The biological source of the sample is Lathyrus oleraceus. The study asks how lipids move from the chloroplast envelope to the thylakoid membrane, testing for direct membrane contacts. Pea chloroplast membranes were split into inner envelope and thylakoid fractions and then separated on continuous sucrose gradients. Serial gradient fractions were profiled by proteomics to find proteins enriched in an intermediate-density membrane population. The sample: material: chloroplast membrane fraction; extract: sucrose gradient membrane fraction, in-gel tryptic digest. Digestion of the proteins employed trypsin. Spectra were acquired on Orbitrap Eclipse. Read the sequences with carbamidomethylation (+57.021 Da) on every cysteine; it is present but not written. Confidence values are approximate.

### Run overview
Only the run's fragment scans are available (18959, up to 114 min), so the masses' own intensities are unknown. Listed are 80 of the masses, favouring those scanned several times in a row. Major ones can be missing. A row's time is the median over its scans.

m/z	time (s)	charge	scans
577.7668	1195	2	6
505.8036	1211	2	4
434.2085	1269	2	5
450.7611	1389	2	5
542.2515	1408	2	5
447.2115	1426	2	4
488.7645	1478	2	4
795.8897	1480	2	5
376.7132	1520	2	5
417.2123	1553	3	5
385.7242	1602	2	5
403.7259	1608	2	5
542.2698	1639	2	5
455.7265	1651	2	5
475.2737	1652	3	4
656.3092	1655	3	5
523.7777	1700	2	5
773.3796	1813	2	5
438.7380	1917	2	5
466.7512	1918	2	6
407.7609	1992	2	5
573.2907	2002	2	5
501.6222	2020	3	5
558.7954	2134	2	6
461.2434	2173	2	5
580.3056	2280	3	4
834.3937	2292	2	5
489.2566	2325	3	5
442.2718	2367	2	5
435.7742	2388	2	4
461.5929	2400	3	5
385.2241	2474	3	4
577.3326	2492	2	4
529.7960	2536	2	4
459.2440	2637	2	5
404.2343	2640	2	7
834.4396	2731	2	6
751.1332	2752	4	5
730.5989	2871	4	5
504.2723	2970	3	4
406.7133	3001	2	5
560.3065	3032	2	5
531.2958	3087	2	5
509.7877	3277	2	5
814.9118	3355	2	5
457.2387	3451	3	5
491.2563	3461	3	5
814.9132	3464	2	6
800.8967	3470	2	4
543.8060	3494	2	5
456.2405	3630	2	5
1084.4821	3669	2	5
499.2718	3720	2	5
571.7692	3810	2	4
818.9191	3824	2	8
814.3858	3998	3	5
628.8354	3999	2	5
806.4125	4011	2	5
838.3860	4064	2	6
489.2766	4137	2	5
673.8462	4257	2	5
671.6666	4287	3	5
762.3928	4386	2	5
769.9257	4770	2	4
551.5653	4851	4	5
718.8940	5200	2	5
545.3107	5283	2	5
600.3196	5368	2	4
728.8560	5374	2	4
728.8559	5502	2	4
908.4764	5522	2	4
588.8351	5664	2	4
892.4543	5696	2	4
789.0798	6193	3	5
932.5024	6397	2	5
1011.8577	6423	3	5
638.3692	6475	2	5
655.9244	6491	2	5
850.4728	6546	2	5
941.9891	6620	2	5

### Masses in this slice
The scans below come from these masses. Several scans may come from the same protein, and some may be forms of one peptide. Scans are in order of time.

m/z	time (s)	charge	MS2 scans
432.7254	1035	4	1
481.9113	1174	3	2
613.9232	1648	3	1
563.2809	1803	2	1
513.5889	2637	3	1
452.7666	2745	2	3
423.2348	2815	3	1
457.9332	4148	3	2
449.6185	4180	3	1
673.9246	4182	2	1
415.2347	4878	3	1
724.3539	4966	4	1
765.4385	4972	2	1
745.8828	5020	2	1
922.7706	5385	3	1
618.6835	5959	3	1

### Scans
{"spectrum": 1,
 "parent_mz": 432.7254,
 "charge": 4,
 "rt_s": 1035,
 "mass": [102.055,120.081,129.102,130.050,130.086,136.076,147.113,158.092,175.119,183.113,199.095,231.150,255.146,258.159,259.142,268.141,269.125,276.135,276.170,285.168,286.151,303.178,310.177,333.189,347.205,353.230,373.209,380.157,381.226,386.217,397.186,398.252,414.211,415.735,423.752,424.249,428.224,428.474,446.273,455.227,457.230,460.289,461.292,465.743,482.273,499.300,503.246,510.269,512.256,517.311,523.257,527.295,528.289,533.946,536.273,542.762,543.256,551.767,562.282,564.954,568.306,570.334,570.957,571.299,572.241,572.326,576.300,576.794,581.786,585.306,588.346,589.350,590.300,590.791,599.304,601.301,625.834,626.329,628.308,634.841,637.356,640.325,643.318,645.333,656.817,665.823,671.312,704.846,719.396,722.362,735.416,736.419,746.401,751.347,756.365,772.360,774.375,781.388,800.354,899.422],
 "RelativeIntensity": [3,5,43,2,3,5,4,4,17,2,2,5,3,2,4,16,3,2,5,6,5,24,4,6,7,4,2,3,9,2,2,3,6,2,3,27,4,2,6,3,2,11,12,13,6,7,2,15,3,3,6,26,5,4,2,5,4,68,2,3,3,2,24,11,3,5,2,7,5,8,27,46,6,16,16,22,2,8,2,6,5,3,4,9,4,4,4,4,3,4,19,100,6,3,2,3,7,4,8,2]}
Peak identities: 102.06 (imm(E)), 158.09 (y1-NH3), 175.12 (y1), 255.15 (b4-H2O²⁺), 268.14 (b2-NH3), 285.17 (b2), 286.15 (y2-NH3), 303.18 (y2), 333.19 (b6-H2O²⁺), 381.23 (b3-NH3), 398.25 (b3), 414.21 (y3-H2O), 428.22 (precursor-H2O⁴⁺), 428.47 (precursor-NH3⁴⁺), 457.23 (y8-NH3²⁺), 465.74 (y8²⁺), 499.30 (a4), 510.27 (b4-NH3), 523.26 (y9²⁺), 527.30 (b4), 533.95 (y14³⁺), 542.76 (y10-H2O²⁺), 543.26 (y10-NH3²⁺), 551.77 (y10²⁺), 562.28 (b10-NH3²⁺), 590.30 (b11-H2O²⁺), 590.79 (b11-NH3²⁺), 599.30 (b11²⁺), 601.30 (y11²⁺), 628.31 (y6-NH3), 640.33 (b12-NH3²⁺), 645.33 (y6), 656.82 (y12-H2O²⁺), 665.82 (y12²⁺), 704.85 (b13-NH3²⁺), 722.36 (y13²⁺), 756.37 (y7-H2O), 774.38 (y7), 781.39 (b7-NH3)
Top candidate: QRLEVGDREGGVEQR - almost certain
Likely co-fragmented peptide: KFQLATR [z=2] - 276.17 (b2), 347.21 (y3), 460.29 (y4), 517.31 (b4), 588.35 (y5), 735.42 (y6)

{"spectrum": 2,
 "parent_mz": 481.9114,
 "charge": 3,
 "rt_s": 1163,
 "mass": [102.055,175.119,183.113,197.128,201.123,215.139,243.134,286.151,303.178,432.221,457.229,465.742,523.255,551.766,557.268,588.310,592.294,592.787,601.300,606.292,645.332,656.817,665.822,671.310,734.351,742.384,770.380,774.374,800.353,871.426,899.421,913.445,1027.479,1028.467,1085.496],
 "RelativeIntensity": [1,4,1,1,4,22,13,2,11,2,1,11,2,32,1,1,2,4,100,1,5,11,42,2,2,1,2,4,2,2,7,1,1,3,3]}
Against scan 1, this peptide measures about 284.16 Da lighter. Recurring here: scan 1's y2, y6, y7, y8²⁺, y9²⁺, y10²⁺, y11²⁺ and y12²⁺. Moved by the same mass: that scan's b4 to 243.13 (b2 here).
Peak identities: 102.06 (imm(E)), 175.12 (y1), 215.14 (a2), 243.13 (b2), 286.15 (y2-NH3), 303.18 (y2), 432.22 (y3), 465.74 (y8²⁺), 523.26 (y9²⁺), 551.77 (y10²⁺), 588.31 (y5), 592.29 (y11-H2O²⁺), 592.79 (y11-NH3²⁺), 601.30 (y11²⁺), 645.33 (y6), 656.82 (y12-H2O²⁺), 665.82 (y12²⁺), 774.37 (y7), 913.45 (b9), 1028.47 (y9-NH3), 1085.50 (y10-NH3)
Top candidate: LEVGDREGGVEQR - almost certain

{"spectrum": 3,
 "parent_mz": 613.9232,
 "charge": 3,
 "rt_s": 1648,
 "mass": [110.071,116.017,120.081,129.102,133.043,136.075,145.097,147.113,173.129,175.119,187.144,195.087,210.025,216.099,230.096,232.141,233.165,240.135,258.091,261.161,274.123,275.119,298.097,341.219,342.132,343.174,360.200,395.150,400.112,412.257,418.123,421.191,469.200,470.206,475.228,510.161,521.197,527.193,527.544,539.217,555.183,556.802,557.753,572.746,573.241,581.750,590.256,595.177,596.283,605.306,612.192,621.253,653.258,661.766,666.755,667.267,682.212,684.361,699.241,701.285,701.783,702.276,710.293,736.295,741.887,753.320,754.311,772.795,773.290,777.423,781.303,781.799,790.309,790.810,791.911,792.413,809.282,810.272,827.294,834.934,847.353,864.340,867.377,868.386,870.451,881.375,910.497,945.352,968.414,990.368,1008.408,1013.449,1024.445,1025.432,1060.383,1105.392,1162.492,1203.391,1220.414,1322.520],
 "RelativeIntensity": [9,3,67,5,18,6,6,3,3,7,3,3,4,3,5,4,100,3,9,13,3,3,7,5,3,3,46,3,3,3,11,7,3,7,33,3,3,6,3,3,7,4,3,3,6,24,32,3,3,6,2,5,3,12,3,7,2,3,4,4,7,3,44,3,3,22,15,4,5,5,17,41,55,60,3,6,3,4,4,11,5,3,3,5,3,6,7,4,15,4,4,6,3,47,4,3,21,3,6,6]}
Peak identities: 110.07 (imm(H)), 120.08 (imm(F)), 133.04 (imm(C(cam))), 136.08 (imm(Y)), 175.12 (y1), 195.09 (int. HG), 216.10 (int. SQ), 230.10 (int. CP-CO), 232.14 (y2), 233.17 (a2), 258.09 (int. CP), 261.16 (b2), 274.12 (int. IC), 298.10 (int. CH), 343.17 (y3-NH3), 360.20 (y3), 395.15 (int. PCH), 418.12 (int. CPC), 421.19 (b3), 475.23 (y4), 555.18 (int. CPCH), 572.75 (y10-H2O²⁺), 573.24 (y10-NH3²⁺), 581.75 (y10²⁺), 590.26 (y5), 653.26 (y11-NH3²⁺), 661.77 (y11²⁺), 667.27 (int. PCHGSQ), 701.29 (y12-H2O²⁺), 701.78 (y12-NH3²⁺), 710.29 (y12²⁺), 736.30 (y6-NH3), 753.32 (y6), 781.30 (y13-H2O²⁺), 781.80 (y13-NH3²⁺), 790.31 (y13²⁺), 790.81 (y13²⁺ iso1), 881.38 (y7), 968.41 (y8), 1008.41 (y9-NH3), 1025.43 (y9), 1162.49 (y10), 1322.52 (y11)
Top candidate: FICPCHGSQYN(+0.98)DQGR - almost certain

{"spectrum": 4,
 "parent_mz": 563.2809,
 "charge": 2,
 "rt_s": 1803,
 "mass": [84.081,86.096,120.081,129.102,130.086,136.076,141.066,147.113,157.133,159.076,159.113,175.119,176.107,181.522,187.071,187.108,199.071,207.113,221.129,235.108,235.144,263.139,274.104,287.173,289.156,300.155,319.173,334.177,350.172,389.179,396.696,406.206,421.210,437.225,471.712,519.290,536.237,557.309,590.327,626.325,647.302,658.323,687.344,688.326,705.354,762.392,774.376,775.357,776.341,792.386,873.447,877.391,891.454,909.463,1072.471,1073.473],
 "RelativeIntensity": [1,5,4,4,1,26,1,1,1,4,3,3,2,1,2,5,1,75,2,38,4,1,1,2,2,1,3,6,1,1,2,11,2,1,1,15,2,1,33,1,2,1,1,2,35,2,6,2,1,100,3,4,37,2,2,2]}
Peak identities: 86.10 (imm(L/I)), 136.08 (imm(Y)), 159.08 (int. DA-CO), 159.11 (int. VS-CO), 175.12 (y1), 187.07 (int. DA), 187.11 (int. VS), 207.11 (a2), 235.11 (b2), 235.14 (int. YV-CO), 263.14 (int. YV), 274.10 (int. SDA), 300.16 (int. DAL), 319.17 (y3), 334.18 (b3), 350.17 (int. YVS), 389.18 (y4-NH3), 396.70 (y8²⁺), 406.21 (y4), 421.21 (b4), 437.23 (y9-H2O²⁺), 519.29 (y5), 536.24 (b5), 590.33 (y6), 687.34 (y7-H2O), 688.33 (y7-NH3), 705.35 (y7), 774.38 (y8-H2O), 775.36 (y8-NH3), 792.39 (y8), 873.45 (y9-H2O), 891.45 (y9)
Top candidate: AYVSDALSSGR - almost certain

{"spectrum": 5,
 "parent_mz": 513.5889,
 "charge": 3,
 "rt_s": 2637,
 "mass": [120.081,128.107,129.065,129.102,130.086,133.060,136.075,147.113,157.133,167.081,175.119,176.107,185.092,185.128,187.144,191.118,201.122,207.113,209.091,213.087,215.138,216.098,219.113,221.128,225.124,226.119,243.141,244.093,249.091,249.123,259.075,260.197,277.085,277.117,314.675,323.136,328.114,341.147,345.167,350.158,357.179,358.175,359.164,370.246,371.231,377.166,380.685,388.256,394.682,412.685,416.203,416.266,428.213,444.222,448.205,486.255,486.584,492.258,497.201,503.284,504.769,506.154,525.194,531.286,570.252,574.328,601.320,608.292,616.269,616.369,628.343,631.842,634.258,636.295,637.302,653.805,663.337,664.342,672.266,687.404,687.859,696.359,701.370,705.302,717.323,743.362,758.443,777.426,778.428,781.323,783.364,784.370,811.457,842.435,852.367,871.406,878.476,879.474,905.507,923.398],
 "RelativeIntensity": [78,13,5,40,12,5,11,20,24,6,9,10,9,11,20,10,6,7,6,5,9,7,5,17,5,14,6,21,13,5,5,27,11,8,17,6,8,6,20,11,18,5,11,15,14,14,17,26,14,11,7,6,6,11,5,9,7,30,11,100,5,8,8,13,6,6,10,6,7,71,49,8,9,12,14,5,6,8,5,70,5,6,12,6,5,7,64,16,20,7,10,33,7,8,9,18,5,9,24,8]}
Peak identities: 120.08 (imm(F)), 129.10 (y1-H2O), 130.09 (y1-NH3), 147.11 (y1), 157.13 (int. AL-CO), 185.13 (int. AL), 191.12 (int. FA-CO), 213.09 (b2-CH4SO), 216.10 (int. N(+0.98)Q-CO), 219.11 (int. FA), 244.09 (int. N(+0.98)Q), 249.09 (a2), 259.08 (b2-H2O), 260.20 (y2), 277.09 (b2), 328.11 (b3-CH4SO), 357.18 (int. LN(+0.98)Q), 358.18 (int. DNK), 370.25 (y3-H2O), 371.23 (y3-NH3), 388.26 (y3), 428.21 (int. ALN(+0.98)Q), 486.26 (y4-NH3), 492.26 (precursor-CH4SO³⁺), 503.28 (y4), 506.15 (b4), 570.25 (b5-CH4SO), 574.33 (y10²⁺), 616.37 (y5), 631.84 (y11²⁺), 634.26 (b5), 687.40 (y6), 687.86 (y12-NH3²⁺), 696.36 (y12²⁺), 717.32 (b6-CH4SO), 758.44 (y7), 781.32 (b6), 852.37 (b7), 905.51 (y8), 923.40 (b8)
Top candidate: M(+15.99)EDNKFAALN(+0.98)QLK - almost certain

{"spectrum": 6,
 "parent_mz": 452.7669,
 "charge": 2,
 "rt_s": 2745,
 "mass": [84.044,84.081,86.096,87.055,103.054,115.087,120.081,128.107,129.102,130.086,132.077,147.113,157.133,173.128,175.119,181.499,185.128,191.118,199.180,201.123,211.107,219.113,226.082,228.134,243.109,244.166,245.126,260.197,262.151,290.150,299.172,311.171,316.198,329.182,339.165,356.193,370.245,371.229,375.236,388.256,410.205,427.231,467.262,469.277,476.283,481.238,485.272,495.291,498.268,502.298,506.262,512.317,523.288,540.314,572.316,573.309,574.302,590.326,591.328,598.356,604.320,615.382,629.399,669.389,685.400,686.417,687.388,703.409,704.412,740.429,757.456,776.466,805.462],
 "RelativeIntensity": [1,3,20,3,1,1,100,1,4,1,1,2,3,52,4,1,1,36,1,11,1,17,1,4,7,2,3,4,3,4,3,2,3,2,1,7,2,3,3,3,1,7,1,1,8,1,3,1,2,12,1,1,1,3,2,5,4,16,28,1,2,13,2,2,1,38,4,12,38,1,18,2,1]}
Against scan 5, the neutral mass is about 634.23 Da lighter. Shared peaks include scan 5's y1, y2 and y3.
Peak identities: 84.04 (imm(Q-NH3)), 84.08 (imm(K-NH3)), 86.10 (imm(L/I)), 87.06 (imm(N)), 120.08 (imm(F)), 129.10 (y1-H2O), 130.09 (y1-NH3), 147.11 (y1), 157.13 (int. AL-CO), 185.13 (int. AL), 191.12 (a2), 219.11 (b2), 228.13 (int. LN), 243.11 (int. NQ), 260.20 (y2), 290.15 (b3), 299.17 (int. ALN), 356.19 (int. LNQ), 370.25 (y3-H2O), 371.23 (y3-NH3), 388.26 (y3), 427.23 (int. ALNQ), 469.28 (int. LNQL), 485.27 (y4-NH3), 502.30 (y4), 598.36 (y5-NH3), 615.38 (y5), 669.39 (y6-NH3), 686.42 (y6), 740.43 (y7-NH3), 757.46 (y7)
Top candidate: FAALNQLK - almost certain

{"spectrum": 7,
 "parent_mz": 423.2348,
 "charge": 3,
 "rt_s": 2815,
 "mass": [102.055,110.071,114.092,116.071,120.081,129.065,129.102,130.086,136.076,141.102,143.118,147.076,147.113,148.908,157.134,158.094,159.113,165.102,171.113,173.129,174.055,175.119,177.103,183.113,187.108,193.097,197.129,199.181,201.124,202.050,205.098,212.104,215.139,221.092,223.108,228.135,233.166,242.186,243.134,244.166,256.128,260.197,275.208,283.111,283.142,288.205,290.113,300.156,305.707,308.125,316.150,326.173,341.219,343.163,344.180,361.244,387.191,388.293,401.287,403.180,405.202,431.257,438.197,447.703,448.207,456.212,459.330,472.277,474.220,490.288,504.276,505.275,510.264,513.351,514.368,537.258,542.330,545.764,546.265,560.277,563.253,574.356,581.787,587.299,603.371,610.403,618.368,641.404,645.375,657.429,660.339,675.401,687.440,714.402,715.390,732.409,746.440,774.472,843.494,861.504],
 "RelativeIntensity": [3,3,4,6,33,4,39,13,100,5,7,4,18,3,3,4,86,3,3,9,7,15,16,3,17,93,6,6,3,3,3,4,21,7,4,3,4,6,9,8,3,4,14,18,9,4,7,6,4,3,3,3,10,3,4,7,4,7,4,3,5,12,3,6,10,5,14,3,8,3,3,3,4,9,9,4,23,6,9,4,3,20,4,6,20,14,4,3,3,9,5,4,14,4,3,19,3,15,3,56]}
Peak identities: 129.10 (y1-H2O), 130.09 (y1-NH3), 136.08 (imm(Y)), 147.11 (y1), 193.10 (a2), 221.09 (b2), 275.21 (y2), 290.11 (b3-H2O), 300.16 (int. LDA), 308.13 (b3), 316.15 (int. SLD), 387.19 (int. SLDA), 388.29 (y3), 431.26 (y8²⁺), 459.33 (y4), 472.28 (y9-NH3²⁺), 574.36 (y5), 687.44 (y6), 774.47 (y7), 843.49 (y8-H2O), 861.50 (y8)
Top candidate: GYSVSSLDALKK - almost certain

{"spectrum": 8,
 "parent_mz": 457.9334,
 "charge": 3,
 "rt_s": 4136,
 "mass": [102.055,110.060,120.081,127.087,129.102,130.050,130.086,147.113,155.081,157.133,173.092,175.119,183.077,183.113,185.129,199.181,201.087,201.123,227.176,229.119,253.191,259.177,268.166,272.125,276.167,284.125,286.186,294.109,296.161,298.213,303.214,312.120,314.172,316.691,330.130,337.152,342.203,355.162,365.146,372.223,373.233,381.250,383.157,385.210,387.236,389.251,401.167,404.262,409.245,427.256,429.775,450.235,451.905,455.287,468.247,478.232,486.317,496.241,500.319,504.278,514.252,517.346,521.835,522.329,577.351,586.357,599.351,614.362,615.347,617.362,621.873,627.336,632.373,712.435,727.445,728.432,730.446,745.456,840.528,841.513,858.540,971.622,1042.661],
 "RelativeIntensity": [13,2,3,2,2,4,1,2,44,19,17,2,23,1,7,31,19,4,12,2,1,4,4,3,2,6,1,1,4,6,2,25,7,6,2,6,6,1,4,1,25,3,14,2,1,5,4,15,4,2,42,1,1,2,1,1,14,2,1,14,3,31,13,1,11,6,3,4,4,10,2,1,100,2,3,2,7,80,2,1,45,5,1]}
Peak identities: 102.06 (a1), 129.10 (y1-H2O), 130.09 (y1-NH3), 147.11 (y1), 157.13 (int. AI-CO), 173.09 (a2), 183.08 (b2-H2O), 185.13 (int. AI), 199.18 (int. IL-CO), 201.09 (b2), 201.12 (int. LD-CO), 227.18 (int. IL), 229.12 (int. LD), 259.18 (y4²⁺), 272.13 (int. AEA), 286.19 (y2-NH3), 296.16 (int. EAI-H2O), 298.21 (int. AIL), 303.21 (y2), 312.12 (b3-H2O), 314.17 (int. EAI), 316.69 (y5²⁺), 330.13 (b3), 342.20 (int. LLD), 373.23 (y6²⁺), 383.16 (b4-H2O), 385.21 (int. AEAI), 387.24 (y3-NH3), 401.17 (b4), 404.26 (y3), 427.26 (int. EAIL), 429.78 (y7²⁺), 455.29 (int. ILLD), 486.32 (y8²⁺), 496.24 (b5-H2O), 500.32 (y4-NH3), 514.25 (b5), 517.35 (y4), 521.84 (y9²⁺), 577.35 (y10-H2O²⁺), 586.36 (y10²⁺), 614.36 (y5-H2O), 615.35 (y5-NH3), 621.87 (y11²⁺), 627.34 (b6), 632.37 (y5), 727.45 (y6-H2O), 728.43 (y6-NH3), 745.46 (y6), 840.53 (y7-H2O), 841.51 (y7-NH3), 858.54 (y7), 971.62 (y8), 1042.66 (y9)
Top candidate: EAEAILLDITRK - almost certain

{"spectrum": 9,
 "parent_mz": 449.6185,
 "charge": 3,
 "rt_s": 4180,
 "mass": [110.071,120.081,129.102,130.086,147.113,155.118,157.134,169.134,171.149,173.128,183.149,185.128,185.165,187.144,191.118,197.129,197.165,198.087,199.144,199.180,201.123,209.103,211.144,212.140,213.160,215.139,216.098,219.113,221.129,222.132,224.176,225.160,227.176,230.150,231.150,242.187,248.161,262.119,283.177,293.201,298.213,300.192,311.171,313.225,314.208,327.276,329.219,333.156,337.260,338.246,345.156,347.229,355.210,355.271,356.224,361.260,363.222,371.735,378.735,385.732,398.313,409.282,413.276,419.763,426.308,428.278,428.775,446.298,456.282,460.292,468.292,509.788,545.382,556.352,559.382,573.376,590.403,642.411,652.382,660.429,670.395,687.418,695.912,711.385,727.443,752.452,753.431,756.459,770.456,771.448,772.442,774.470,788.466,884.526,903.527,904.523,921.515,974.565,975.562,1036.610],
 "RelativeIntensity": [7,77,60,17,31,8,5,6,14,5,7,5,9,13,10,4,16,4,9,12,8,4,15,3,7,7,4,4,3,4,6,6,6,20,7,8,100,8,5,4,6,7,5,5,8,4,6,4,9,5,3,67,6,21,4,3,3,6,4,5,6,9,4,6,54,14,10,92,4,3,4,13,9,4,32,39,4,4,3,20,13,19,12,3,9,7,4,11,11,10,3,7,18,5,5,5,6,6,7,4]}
Peak identities: 120.08 (imm(F)), 129.10 (y1-H2O), 130.09 (y1-NH3), 147.11 (y1), 157.13 (int. IA-CO), 169.13 (b3-H2O²⁺), 171.15 (int. VV-CO), 173.13 (int. VT-CO), 185.13 (int. IA), 185.17 (int. LV-CO), 191.12 (int. AF-CO), 198.09 (int. NT-H2O), 199.14 (int. VV), 199.18 (int. LI-CO), 201.12 (int. VT), 213.16 (int. LV), 215.14 (y4-NH3²⁺), 216.10 (int. NT), 219.11 (int. AF), 224.18 (b2-H2O), 225.16 (b2-NH3), 227.18 (int. LI), 230.15 (y2-H2O), 242.19 (b2), 248.16 (y2), 262.12 (int. FN), 298.21 (int. LIA), 300.19 (int. VVT), 314.21 (int. TLV), 327.28 (a3), 329.22 (y3-H2O), 333.16 (int. AFN), 337.26 (b3-H2O), 338.25 (b3-NH3), 347.23 (y3), 355.27 (b3), 378.74 (y7-H2O²⁺), 385.73 (b7-H2O²⁺), 398.31 (a4), 409.28 (b4-NH3), 413.28 (int. TLVV), 426.31 (b4), 446.30 (y4), 545.38 (a5), 556.35 (b5-NH3), 559.38 (y5), 573.38 (b5), 660.43 (y6), 670.40 (b6-NH3), 687.42 (b6), 756.46 (y7-H2O), 770.46 (b7-H2O), 774.47 (y7), 788.47 (b7), 884.53 (b8-NH3), 903.53 (y8-H2O), 904.52 (y8-NH3), 974.57 (y9-H2O), 975.56 (y9-H2O iso1)
Top candidate: KLIAFNTLVVTK - almost certain

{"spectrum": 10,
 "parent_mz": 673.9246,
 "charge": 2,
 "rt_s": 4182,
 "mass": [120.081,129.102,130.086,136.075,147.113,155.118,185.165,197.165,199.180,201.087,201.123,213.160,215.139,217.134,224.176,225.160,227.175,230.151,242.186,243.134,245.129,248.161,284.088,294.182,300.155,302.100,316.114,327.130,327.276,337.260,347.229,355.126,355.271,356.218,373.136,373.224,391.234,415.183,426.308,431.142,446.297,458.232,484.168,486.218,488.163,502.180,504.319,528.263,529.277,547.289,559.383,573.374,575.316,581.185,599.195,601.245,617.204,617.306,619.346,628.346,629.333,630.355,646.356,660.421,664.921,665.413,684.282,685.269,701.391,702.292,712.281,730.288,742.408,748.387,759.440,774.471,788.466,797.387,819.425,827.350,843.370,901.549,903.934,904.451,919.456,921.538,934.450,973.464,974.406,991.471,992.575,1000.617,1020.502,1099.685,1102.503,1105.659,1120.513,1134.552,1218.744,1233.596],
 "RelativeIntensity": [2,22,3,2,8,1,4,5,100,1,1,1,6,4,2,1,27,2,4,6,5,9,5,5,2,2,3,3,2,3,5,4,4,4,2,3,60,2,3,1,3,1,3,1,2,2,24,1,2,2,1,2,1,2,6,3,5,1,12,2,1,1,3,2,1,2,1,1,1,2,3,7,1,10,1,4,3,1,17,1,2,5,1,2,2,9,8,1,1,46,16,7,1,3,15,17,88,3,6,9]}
Same neutral mass as scan 9, in a different charge state and at about the same time. Shared peaks include that scan's b5, b7, y1, y2, y3, y4, y5 and y7.
Peak identities: 120.08 (imm(F)), 129.10 (y1-H2O), 130.09 (y1-NH3), 147.11 (y1), 224.18 (b2-H2O), 225.16 (b2-NH3), 230.15 (y2-H2O), 242.19 (b2), 248.16 (y2), 327.28 (a3), 337.26 (b3-H2O), 347.23 (y3), 355.27 (b3), 426.31 (b4), 446.30 (y4), 559.38 (y5), 573.37 (b5), 664.92 (precursor-H2O²⁺), 665.41 (precursor-NH3²⁺), 774.47 (y7), 788.47 (b7), 901.55 (b8), 921.54 (y8), 992.58 (y9), 1000.62 (b9), 1099.69 (b10), 1105.66 (y10), 1218.74 (y11)
Top candidate: KLIAFNTLVVTK - almost certain
Likely co-fragmented peptide: IIEGDAEDLPFK [z=2] - 227.18 (b2), 294.18 (y2), 356.22 (b3), 391.23 (y3), 504.32 (y4), 528.26 (b5), 619.35 (y5), 748.39 (y6), 819.43 (y7), 843.37 (b8), 934.45 (y8), 991.47 (y9), 1120.51 (y10), 1233.60 (y11)

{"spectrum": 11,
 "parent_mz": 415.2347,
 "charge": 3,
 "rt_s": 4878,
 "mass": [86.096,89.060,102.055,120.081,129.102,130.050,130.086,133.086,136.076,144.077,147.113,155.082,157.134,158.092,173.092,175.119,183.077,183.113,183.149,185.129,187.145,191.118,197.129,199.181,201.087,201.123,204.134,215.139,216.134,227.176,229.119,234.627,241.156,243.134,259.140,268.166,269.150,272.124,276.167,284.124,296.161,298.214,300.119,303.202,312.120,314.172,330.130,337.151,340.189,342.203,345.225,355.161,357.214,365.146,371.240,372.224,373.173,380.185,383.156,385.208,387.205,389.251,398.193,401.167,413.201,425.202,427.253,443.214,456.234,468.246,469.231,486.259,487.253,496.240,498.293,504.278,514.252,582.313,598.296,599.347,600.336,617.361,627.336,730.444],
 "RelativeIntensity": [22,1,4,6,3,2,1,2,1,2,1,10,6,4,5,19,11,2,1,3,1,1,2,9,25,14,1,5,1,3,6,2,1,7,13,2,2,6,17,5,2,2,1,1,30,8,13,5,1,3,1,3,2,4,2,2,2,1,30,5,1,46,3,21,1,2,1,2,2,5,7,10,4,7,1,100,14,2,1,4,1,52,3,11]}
Against scan 8, the neutral mass is about 128.10 Da lighter. Recurring here: that scan's b2, b3, b4, b5 and b6. Shifted by that mass: scan 8's y2 to 175.12 (y1 here), y3 to 276.17 (y2 here), y4 to 389.25 (y3 here), y5 to 504.28 (y4 here), y6 to 617.36 (y5 here).
Peak identities: 86.10 (imm(L/I)), 102.06 (a1), 157.13 (int. AI-CO), 158.09 (y1-NH3), 173.09 (a2), 175.12 (y1), 183.08 (b2-H2O), 185.13 (int. AI), 187.15 (int. IT-CO), 197.13 (int. IT-H2O), 199.18 (int. IL-CO), 201.09 (b2), 201.12 (int. LD-CO), 215.14 (int. IT), 227.18 (int. IL), 229.12 (int. LD), 259.14 (y2-NH3), 272.12 (int. AEA), 276.17 (y2), 296.16 (int. EAI-H2O), 298.21 (int. AIL), 312.12 (b3-H2O), 314.17 (int. EAI), 330.13 (b3), 342.20 (int. LLD), 357.21 (y6-NH3²⁺), 371.24 (y3-H2O), 372.22 (y3-NH3), 373.17 (a4), 383.16 (b4-H2O), 385.21 (int. AEAI), 389.25 (y3), 401.17 (b4), 427.25 (int. EAIL), 486.26 (a5), 487.25 (y4-NH3), 496.24 (b5-H2O), 504.28 (y4), 514.25 (b5), 599.35 (y5-H2O), 600.34 (y5-NH3), 617.36 (y5), 627.34 (b6), 730.44 (y6)
Top candidate: EAEAILLDITR - almost certain

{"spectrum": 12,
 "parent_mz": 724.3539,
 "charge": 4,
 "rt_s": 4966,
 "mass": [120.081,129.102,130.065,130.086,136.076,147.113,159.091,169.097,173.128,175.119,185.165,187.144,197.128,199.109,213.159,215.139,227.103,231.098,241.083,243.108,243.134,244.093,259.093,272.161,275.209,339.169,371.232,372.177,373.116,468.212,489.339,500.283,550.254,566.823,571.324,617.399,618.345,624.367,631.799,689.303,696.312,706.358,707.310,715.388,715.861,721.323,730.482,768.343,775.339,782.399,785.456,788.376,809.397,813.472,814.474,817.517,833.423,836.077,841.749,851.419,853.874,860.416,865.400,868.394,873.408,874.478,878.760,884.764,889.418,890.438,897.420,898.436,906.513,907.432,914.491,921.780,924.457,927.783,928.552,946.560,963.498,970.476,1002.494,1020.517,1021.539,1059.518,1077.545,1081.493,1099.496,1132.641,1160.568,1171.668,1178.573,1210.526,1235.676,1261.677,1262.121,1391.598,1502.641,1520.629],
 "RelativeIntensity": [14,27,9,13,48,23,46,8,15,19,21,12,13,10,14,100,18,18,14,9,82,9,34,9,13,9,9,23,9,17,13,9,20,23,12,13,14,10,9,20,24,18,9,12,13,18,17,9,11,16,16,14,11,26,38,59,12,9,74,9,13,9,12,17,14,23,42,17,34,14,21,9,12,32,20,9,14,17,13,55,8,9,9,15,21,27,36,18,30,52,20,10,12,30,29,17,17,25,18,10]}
Peak identities: 129.10 (y1-H2O), 130.09 (y1-NH3), 136.08 (imm(Y)), 147.11 (y1), 159.09 (imm(W)), 215.14 (a2), 243.13 (b2), 275.21 (y2), 372.18 (b3), 489.34 (y4), 566.82 (y9²⁺), 617.40 (y5), 730.48 (y6), 809.40 (y19³⁺), 817.52 (y7), 841.75 (y20³⁺), 884.76 (y21³⁺), 927.78 (y22³⁺), 928.55 (y8-H2O), 946.56 (y8), 1132.64 (y9), 1261.68 (y10), 1262.12 (y20²⁺)
Top candidate: IEEPEEIRESEEYEWESLQTLKK - almost certain

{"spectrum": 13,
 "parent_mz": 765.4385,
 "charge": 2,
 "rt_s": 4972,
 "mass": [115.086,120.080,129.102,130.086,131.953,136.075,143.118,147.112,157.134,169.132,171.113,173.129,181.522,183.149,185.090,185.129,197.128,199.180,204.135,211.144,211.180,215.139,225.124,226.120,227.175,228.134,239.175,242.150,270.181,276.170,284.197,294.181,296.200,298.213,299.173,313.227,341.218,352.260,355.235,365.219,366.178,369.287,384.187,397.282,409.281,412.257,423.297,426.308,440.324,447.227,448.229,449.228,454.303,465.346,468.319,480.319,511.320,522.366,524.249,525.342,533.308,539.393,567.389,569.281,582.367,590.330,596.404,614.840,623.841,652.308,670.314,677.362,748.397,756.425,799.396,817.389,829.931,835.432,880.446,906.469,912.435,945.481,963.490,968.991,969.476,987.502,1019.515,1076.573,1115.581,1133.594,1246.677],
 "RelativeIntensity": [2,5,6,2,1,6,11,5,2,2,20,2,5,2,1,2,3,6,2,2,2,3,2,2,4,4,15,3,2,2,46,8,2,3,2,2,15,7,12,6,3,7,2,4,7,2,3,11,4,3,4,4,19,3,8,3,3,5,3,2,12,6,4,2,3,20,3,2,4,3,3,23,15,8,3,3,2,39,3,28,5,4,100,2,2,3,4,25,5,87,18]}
Peak identities: 120.08 (imm(F)), 129.10 (y1-H2O), 130.09 (y1-NH3), 143.12 (a2), 147.11 (y1), 157.13 (int. AL-CO), 171.11 (b2), 185.13 (int. AL), 199.18 (int. LL-CO), 226.12 (int. GPA), 227.18 (int. LL), 228.13 (int. GLG), 242.15 (int. LGA), 276.17 (y2-H2O), 284.20 (b3), 294.18 (y2), 298.21 (int. ALL), 299.17 (int. GLGA), 341.22 (int. LGLG), 355.24 (int. ALLG), 365.22 (y3), 369.29 (a4), 397.28 (b4), 426.31 (a5), 454.30 (b5), 533.31 (y5), 539.39 (a6), 567.39 (b6), 590.33 (y6), 614.84 (y14-H2O²⁺), 623.84 (y14²⁺), 677.36 (y7), 748.40 (y8), 835.43 (y9), 906.47 (y10), 945.48 (y11-H2O), 963.49 (y11), 1076.57 (y12), 1115.58 (y13-H2O), 1133.59 (y13), 1246.68 (y14)
Top candidate: VALLGLGASASGPAAFK - almost certain

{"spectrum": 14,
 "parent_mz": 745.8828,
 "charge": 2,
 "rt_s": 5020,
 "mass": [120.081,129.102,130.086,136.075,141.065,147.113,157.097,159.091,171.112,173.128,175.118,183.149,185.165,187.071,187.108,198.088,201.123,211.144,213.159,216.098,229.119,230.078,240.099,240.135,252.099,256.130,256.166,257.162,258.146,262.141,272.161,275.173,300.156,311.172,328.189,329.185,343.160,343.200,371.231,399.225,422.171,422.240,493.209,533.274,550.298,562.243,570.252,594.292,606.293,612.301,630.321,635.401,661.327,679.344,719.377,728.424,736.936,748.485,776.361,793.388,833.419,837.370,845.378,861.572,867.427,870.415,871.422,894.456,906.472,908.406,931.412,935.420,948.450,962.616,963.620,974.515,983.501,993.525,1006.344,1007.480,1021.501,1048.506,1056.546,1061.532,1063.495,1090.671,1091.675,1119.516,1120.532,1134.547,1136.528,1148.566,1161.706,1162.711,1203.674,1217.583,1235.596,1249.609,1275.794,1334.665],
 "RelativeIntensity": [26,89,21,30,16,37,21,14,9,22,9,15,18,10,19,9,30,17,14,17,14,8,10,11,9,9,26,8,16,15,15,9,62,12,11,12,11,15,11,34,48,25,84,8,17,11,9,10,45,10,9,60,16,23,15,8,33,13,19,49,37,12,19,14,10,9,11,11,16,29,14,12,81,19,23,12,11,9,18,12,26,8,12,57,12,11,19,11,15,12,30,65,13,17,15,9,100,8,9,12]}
Peak identities: 129.10 (a2), 130.09 (y1-NH3), 147.11 (y1), 157.10 (b2), 256.17 (b3), 262.14 (y2), 343.16 (int. LN(+0.98)N), 343.20 (b4), 422.17 (y3), 493.21 (y4), 606.29 (y5), 719.38 (y6), 833.42 (y7), 948.45 (y8), 1061.53 (y9), 1148.57 (y10), 1217.58 (y11-H2O), 1235.60 (y11), 1334.67 (y12)
Top candidate: GVVSSLN(+0.98)NLLACDK - highly likely

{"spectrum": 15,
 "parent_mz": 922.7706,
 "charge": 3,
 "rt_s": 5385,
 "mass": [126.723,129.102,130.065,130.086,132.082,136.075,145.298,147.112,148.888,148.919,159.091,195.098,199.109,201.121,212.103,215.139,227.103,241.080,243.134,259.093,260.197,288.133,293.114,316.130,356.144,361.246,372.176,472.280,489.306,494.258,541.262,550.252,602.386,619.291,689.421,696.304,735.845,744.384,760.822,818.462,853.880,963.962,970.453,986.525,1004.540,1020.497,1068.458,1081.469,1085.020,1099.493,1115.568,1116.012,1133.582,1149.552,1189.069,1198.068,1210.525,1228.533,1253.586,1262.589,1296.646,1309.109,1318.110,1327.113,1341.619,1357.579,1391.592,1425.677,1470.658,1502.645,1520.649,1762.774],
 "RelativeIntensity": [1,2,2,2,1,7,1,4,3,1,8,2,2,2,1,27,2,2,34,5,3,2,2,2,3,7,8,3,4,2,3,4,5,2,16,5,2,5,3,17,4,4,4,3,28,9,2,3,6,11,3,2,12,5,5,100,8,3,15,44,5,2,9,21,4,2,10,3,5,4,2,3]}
Relative to scan 12, this peptide measures about 128.10 Da lighter. Recurring here: that scan's b2, b3 and y1. Shifted by that mass: scan 12's y4 to 361.25 (y3 here), y5 to 489.31 (y4 here), y6 to 602.39 (y5 here), y7 to 689.42 (y6 here), y8 to 818.46 (y7 here).
Peak identities: 129.10 (y1-H2O), 130.09 (y1-NH3), 136.08 (imm(Y)), 147.11 (y1), 159.09 (imm(W)), 199.11 (int. EP-CO), 215.14 (a2), 227.10 (int. EP), 241.08 (int. EE-H2O), 243.13 (b2), 259.09 (int. EE), 260.20 (y2), 288.13 (int. EW-CO), 293.11 (int. EY), 316.13 (int. EW), 356.14 (int. EEP), 361.25 (y3), 372.18 (b3), 472.28 (y4-NH3), 489.31 (y4), 494.26 (y8-NH3²⁺), 602.39 (y5), 689.42 (y6), 818.46 (y7), 963.96 (y15²⁺), 986.53 (y8-H2O), 1004.54 (y8), 1020.50 (y16²⁺), 1085.02 (y17²⁺), 1115.57 (y9-H2O), 1133.58 (y9), 1149.55 (y18²⁺), 1189.07 (y19-H2O²⁺), 1198.07 (y19²⁺), 1253.59 (y20-H2O²⁺), 1262.59 (y20²⁺), 1296.65 (y10), 1318.11 (y21-H2O²⁺), 1327.11 (y21²⁺), 1341.62 (b11), 1425.68 (y11), 1470.66 (b12), 1762.77 (b14)
Top candidate: IEEPEEIRESEEYEWESLQTLK - almost certain

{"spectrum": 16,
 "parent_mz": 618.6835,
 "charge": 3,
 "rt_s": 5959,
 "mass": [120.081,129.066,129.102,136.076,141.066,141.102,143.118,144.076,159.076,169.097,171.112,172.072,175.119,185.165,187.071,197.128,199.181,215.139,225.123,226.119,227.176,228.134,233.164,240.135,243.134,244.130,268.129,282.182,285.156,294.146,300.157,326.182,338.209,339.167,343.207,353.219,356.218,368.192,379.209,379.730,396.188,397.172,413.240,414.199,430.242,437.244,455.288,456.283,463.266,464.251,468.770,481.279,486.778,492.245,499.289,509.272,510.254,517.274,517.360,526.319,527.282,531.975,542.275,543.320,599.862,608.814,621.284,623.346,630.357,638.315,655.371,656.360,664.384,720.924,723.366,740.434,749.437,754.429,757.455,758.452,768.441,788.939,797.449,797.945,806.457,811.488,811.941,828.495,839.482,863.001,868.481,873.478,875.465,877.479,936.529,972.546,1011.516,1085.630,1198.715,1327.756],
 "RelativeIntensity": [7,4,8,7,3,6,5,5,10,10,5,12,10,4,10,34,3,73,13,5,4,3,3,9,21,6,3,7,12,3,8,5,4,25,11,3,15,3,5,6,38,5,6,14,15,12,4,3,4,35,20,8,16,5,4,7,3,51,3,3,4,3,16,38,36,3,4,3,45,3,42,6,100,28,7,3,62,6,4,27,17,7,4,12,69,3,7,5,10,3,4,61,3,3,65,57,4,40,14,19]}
Peak identities: 141.10 (int. PA-CO), 143.12 (int. GI-CO), 144.08 (int. NG-CO), 169.10 (int. PA), 171.11 (int. GI), 172.07 (int. NG), 175.12 (y1), 199.18 (int. IL-CO), 215.14 (a2), 225.12 (b2-H2O), 227.18 (int. IL), 228.13 (int. LN), 243.13 (b2), 244.13 (int. DK), 285.16 (int. LNG), 326.18 (y3-NH3), 338.21 (int. IEI-H2O), 339.17 (b3-H2O), 343.21 (y3), 356.22 (int. IEI), 379.73 (y7²⁺), 396.19 (b4-H2O), 397.17 (b4-NH3), 413.24 (int. GIEI), 414.20 (b4), 430.24 (y4), 437.24 (y8²⁺), 455.29 (int. EILV), 456.28 (int. LVDK), 486.78 (y9²⁺), 499.29 (a5), 509.27 (b5-H2O), 510.25 (b5-NH3), 517.27 (y5), 527.28 (b5), 543.32 (y10²⁺), 599.86 (y11²⁺), 630.36 (y6), 638.32 (b6-H2O), 655.37 (y12-H2O²⁺), 664.38 (y12²⁺), 720.92 (y13²⁺), 740.43 (y7-H2O), 749.44 (y14²⁺), 758.45 (y7), 797.45 (y15-H2O²⁺), 797.95 (y15-NH3²⁺), 806.46 (y15²⁺), 863.00 (y16²⁺), 873.48 (y8), 972.55 (y9), 1085.63 (y10), 1198.72 (y11), 1327.76 (y12)
Top candidate: ELNGIEILVDKLSSPAR - almost certain
Likely co-fragmented peptide: DALPALLYGFR [z=2] - 187.07 (b2), 300.16 (b3), 379.21 (y3), 542.28 (y4), 768.44 (y6), 839.48 (y7), 936.53 (y8)

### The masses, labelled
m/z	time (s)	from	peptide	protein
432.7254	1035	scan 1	QRLEVGDREGGVEQR	TIC110
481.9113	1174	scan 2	LEVGDREGGVEQR	TIC110
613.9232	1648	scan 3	FICPCHGSQYN(+0.98)DQGR	petC
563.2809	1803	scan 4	AYVSDALSSGR	TIC110
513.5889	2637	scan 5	M(+15.99)EDNKFAALN(+0.98)QLK	TIC110
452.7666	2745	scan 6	FAALNQLK	TIC110
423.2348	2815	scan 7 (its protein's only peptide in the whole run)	GYSVSSLDALKK	Stress regulated protein (A0A9D4XMU2) (rests on one peptide)
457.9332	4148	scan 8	EAEAILLDITRK	TIC110
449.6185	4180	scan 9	KLIAFNTLVVTK	TIC110
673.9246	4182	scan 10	KLIAFNTLVVTK	TIC110
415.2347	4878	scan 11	EAEAILLDITR	TIC110
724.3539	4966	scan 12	IEEPEEIRESEEYEWESLQTLKK	a variant or close relative of TIC110
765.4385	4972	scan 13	VALLGLGASASGPAAFK	Leucine aminopeptidase 1 (A0A9D4YLM9)
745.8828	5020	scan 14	GVVSSLN(+0.98)NLLACDK	a variant or close relative of TIC110
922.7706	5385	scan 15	IEEPEEIRESEEYEWESLQTLK	a variant or close relative of TIC110
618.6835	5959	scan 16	ELNGIEILVDKLSSPAR	TIC110

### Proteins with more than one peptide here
- Scans 1, 2, 4, 5, 6, 8, 9, 10, 11, 12, 14, 15 and 16: 12 peptides of Protein TIC110, chloroplastic (TIC110, O24303) or of its close relatives.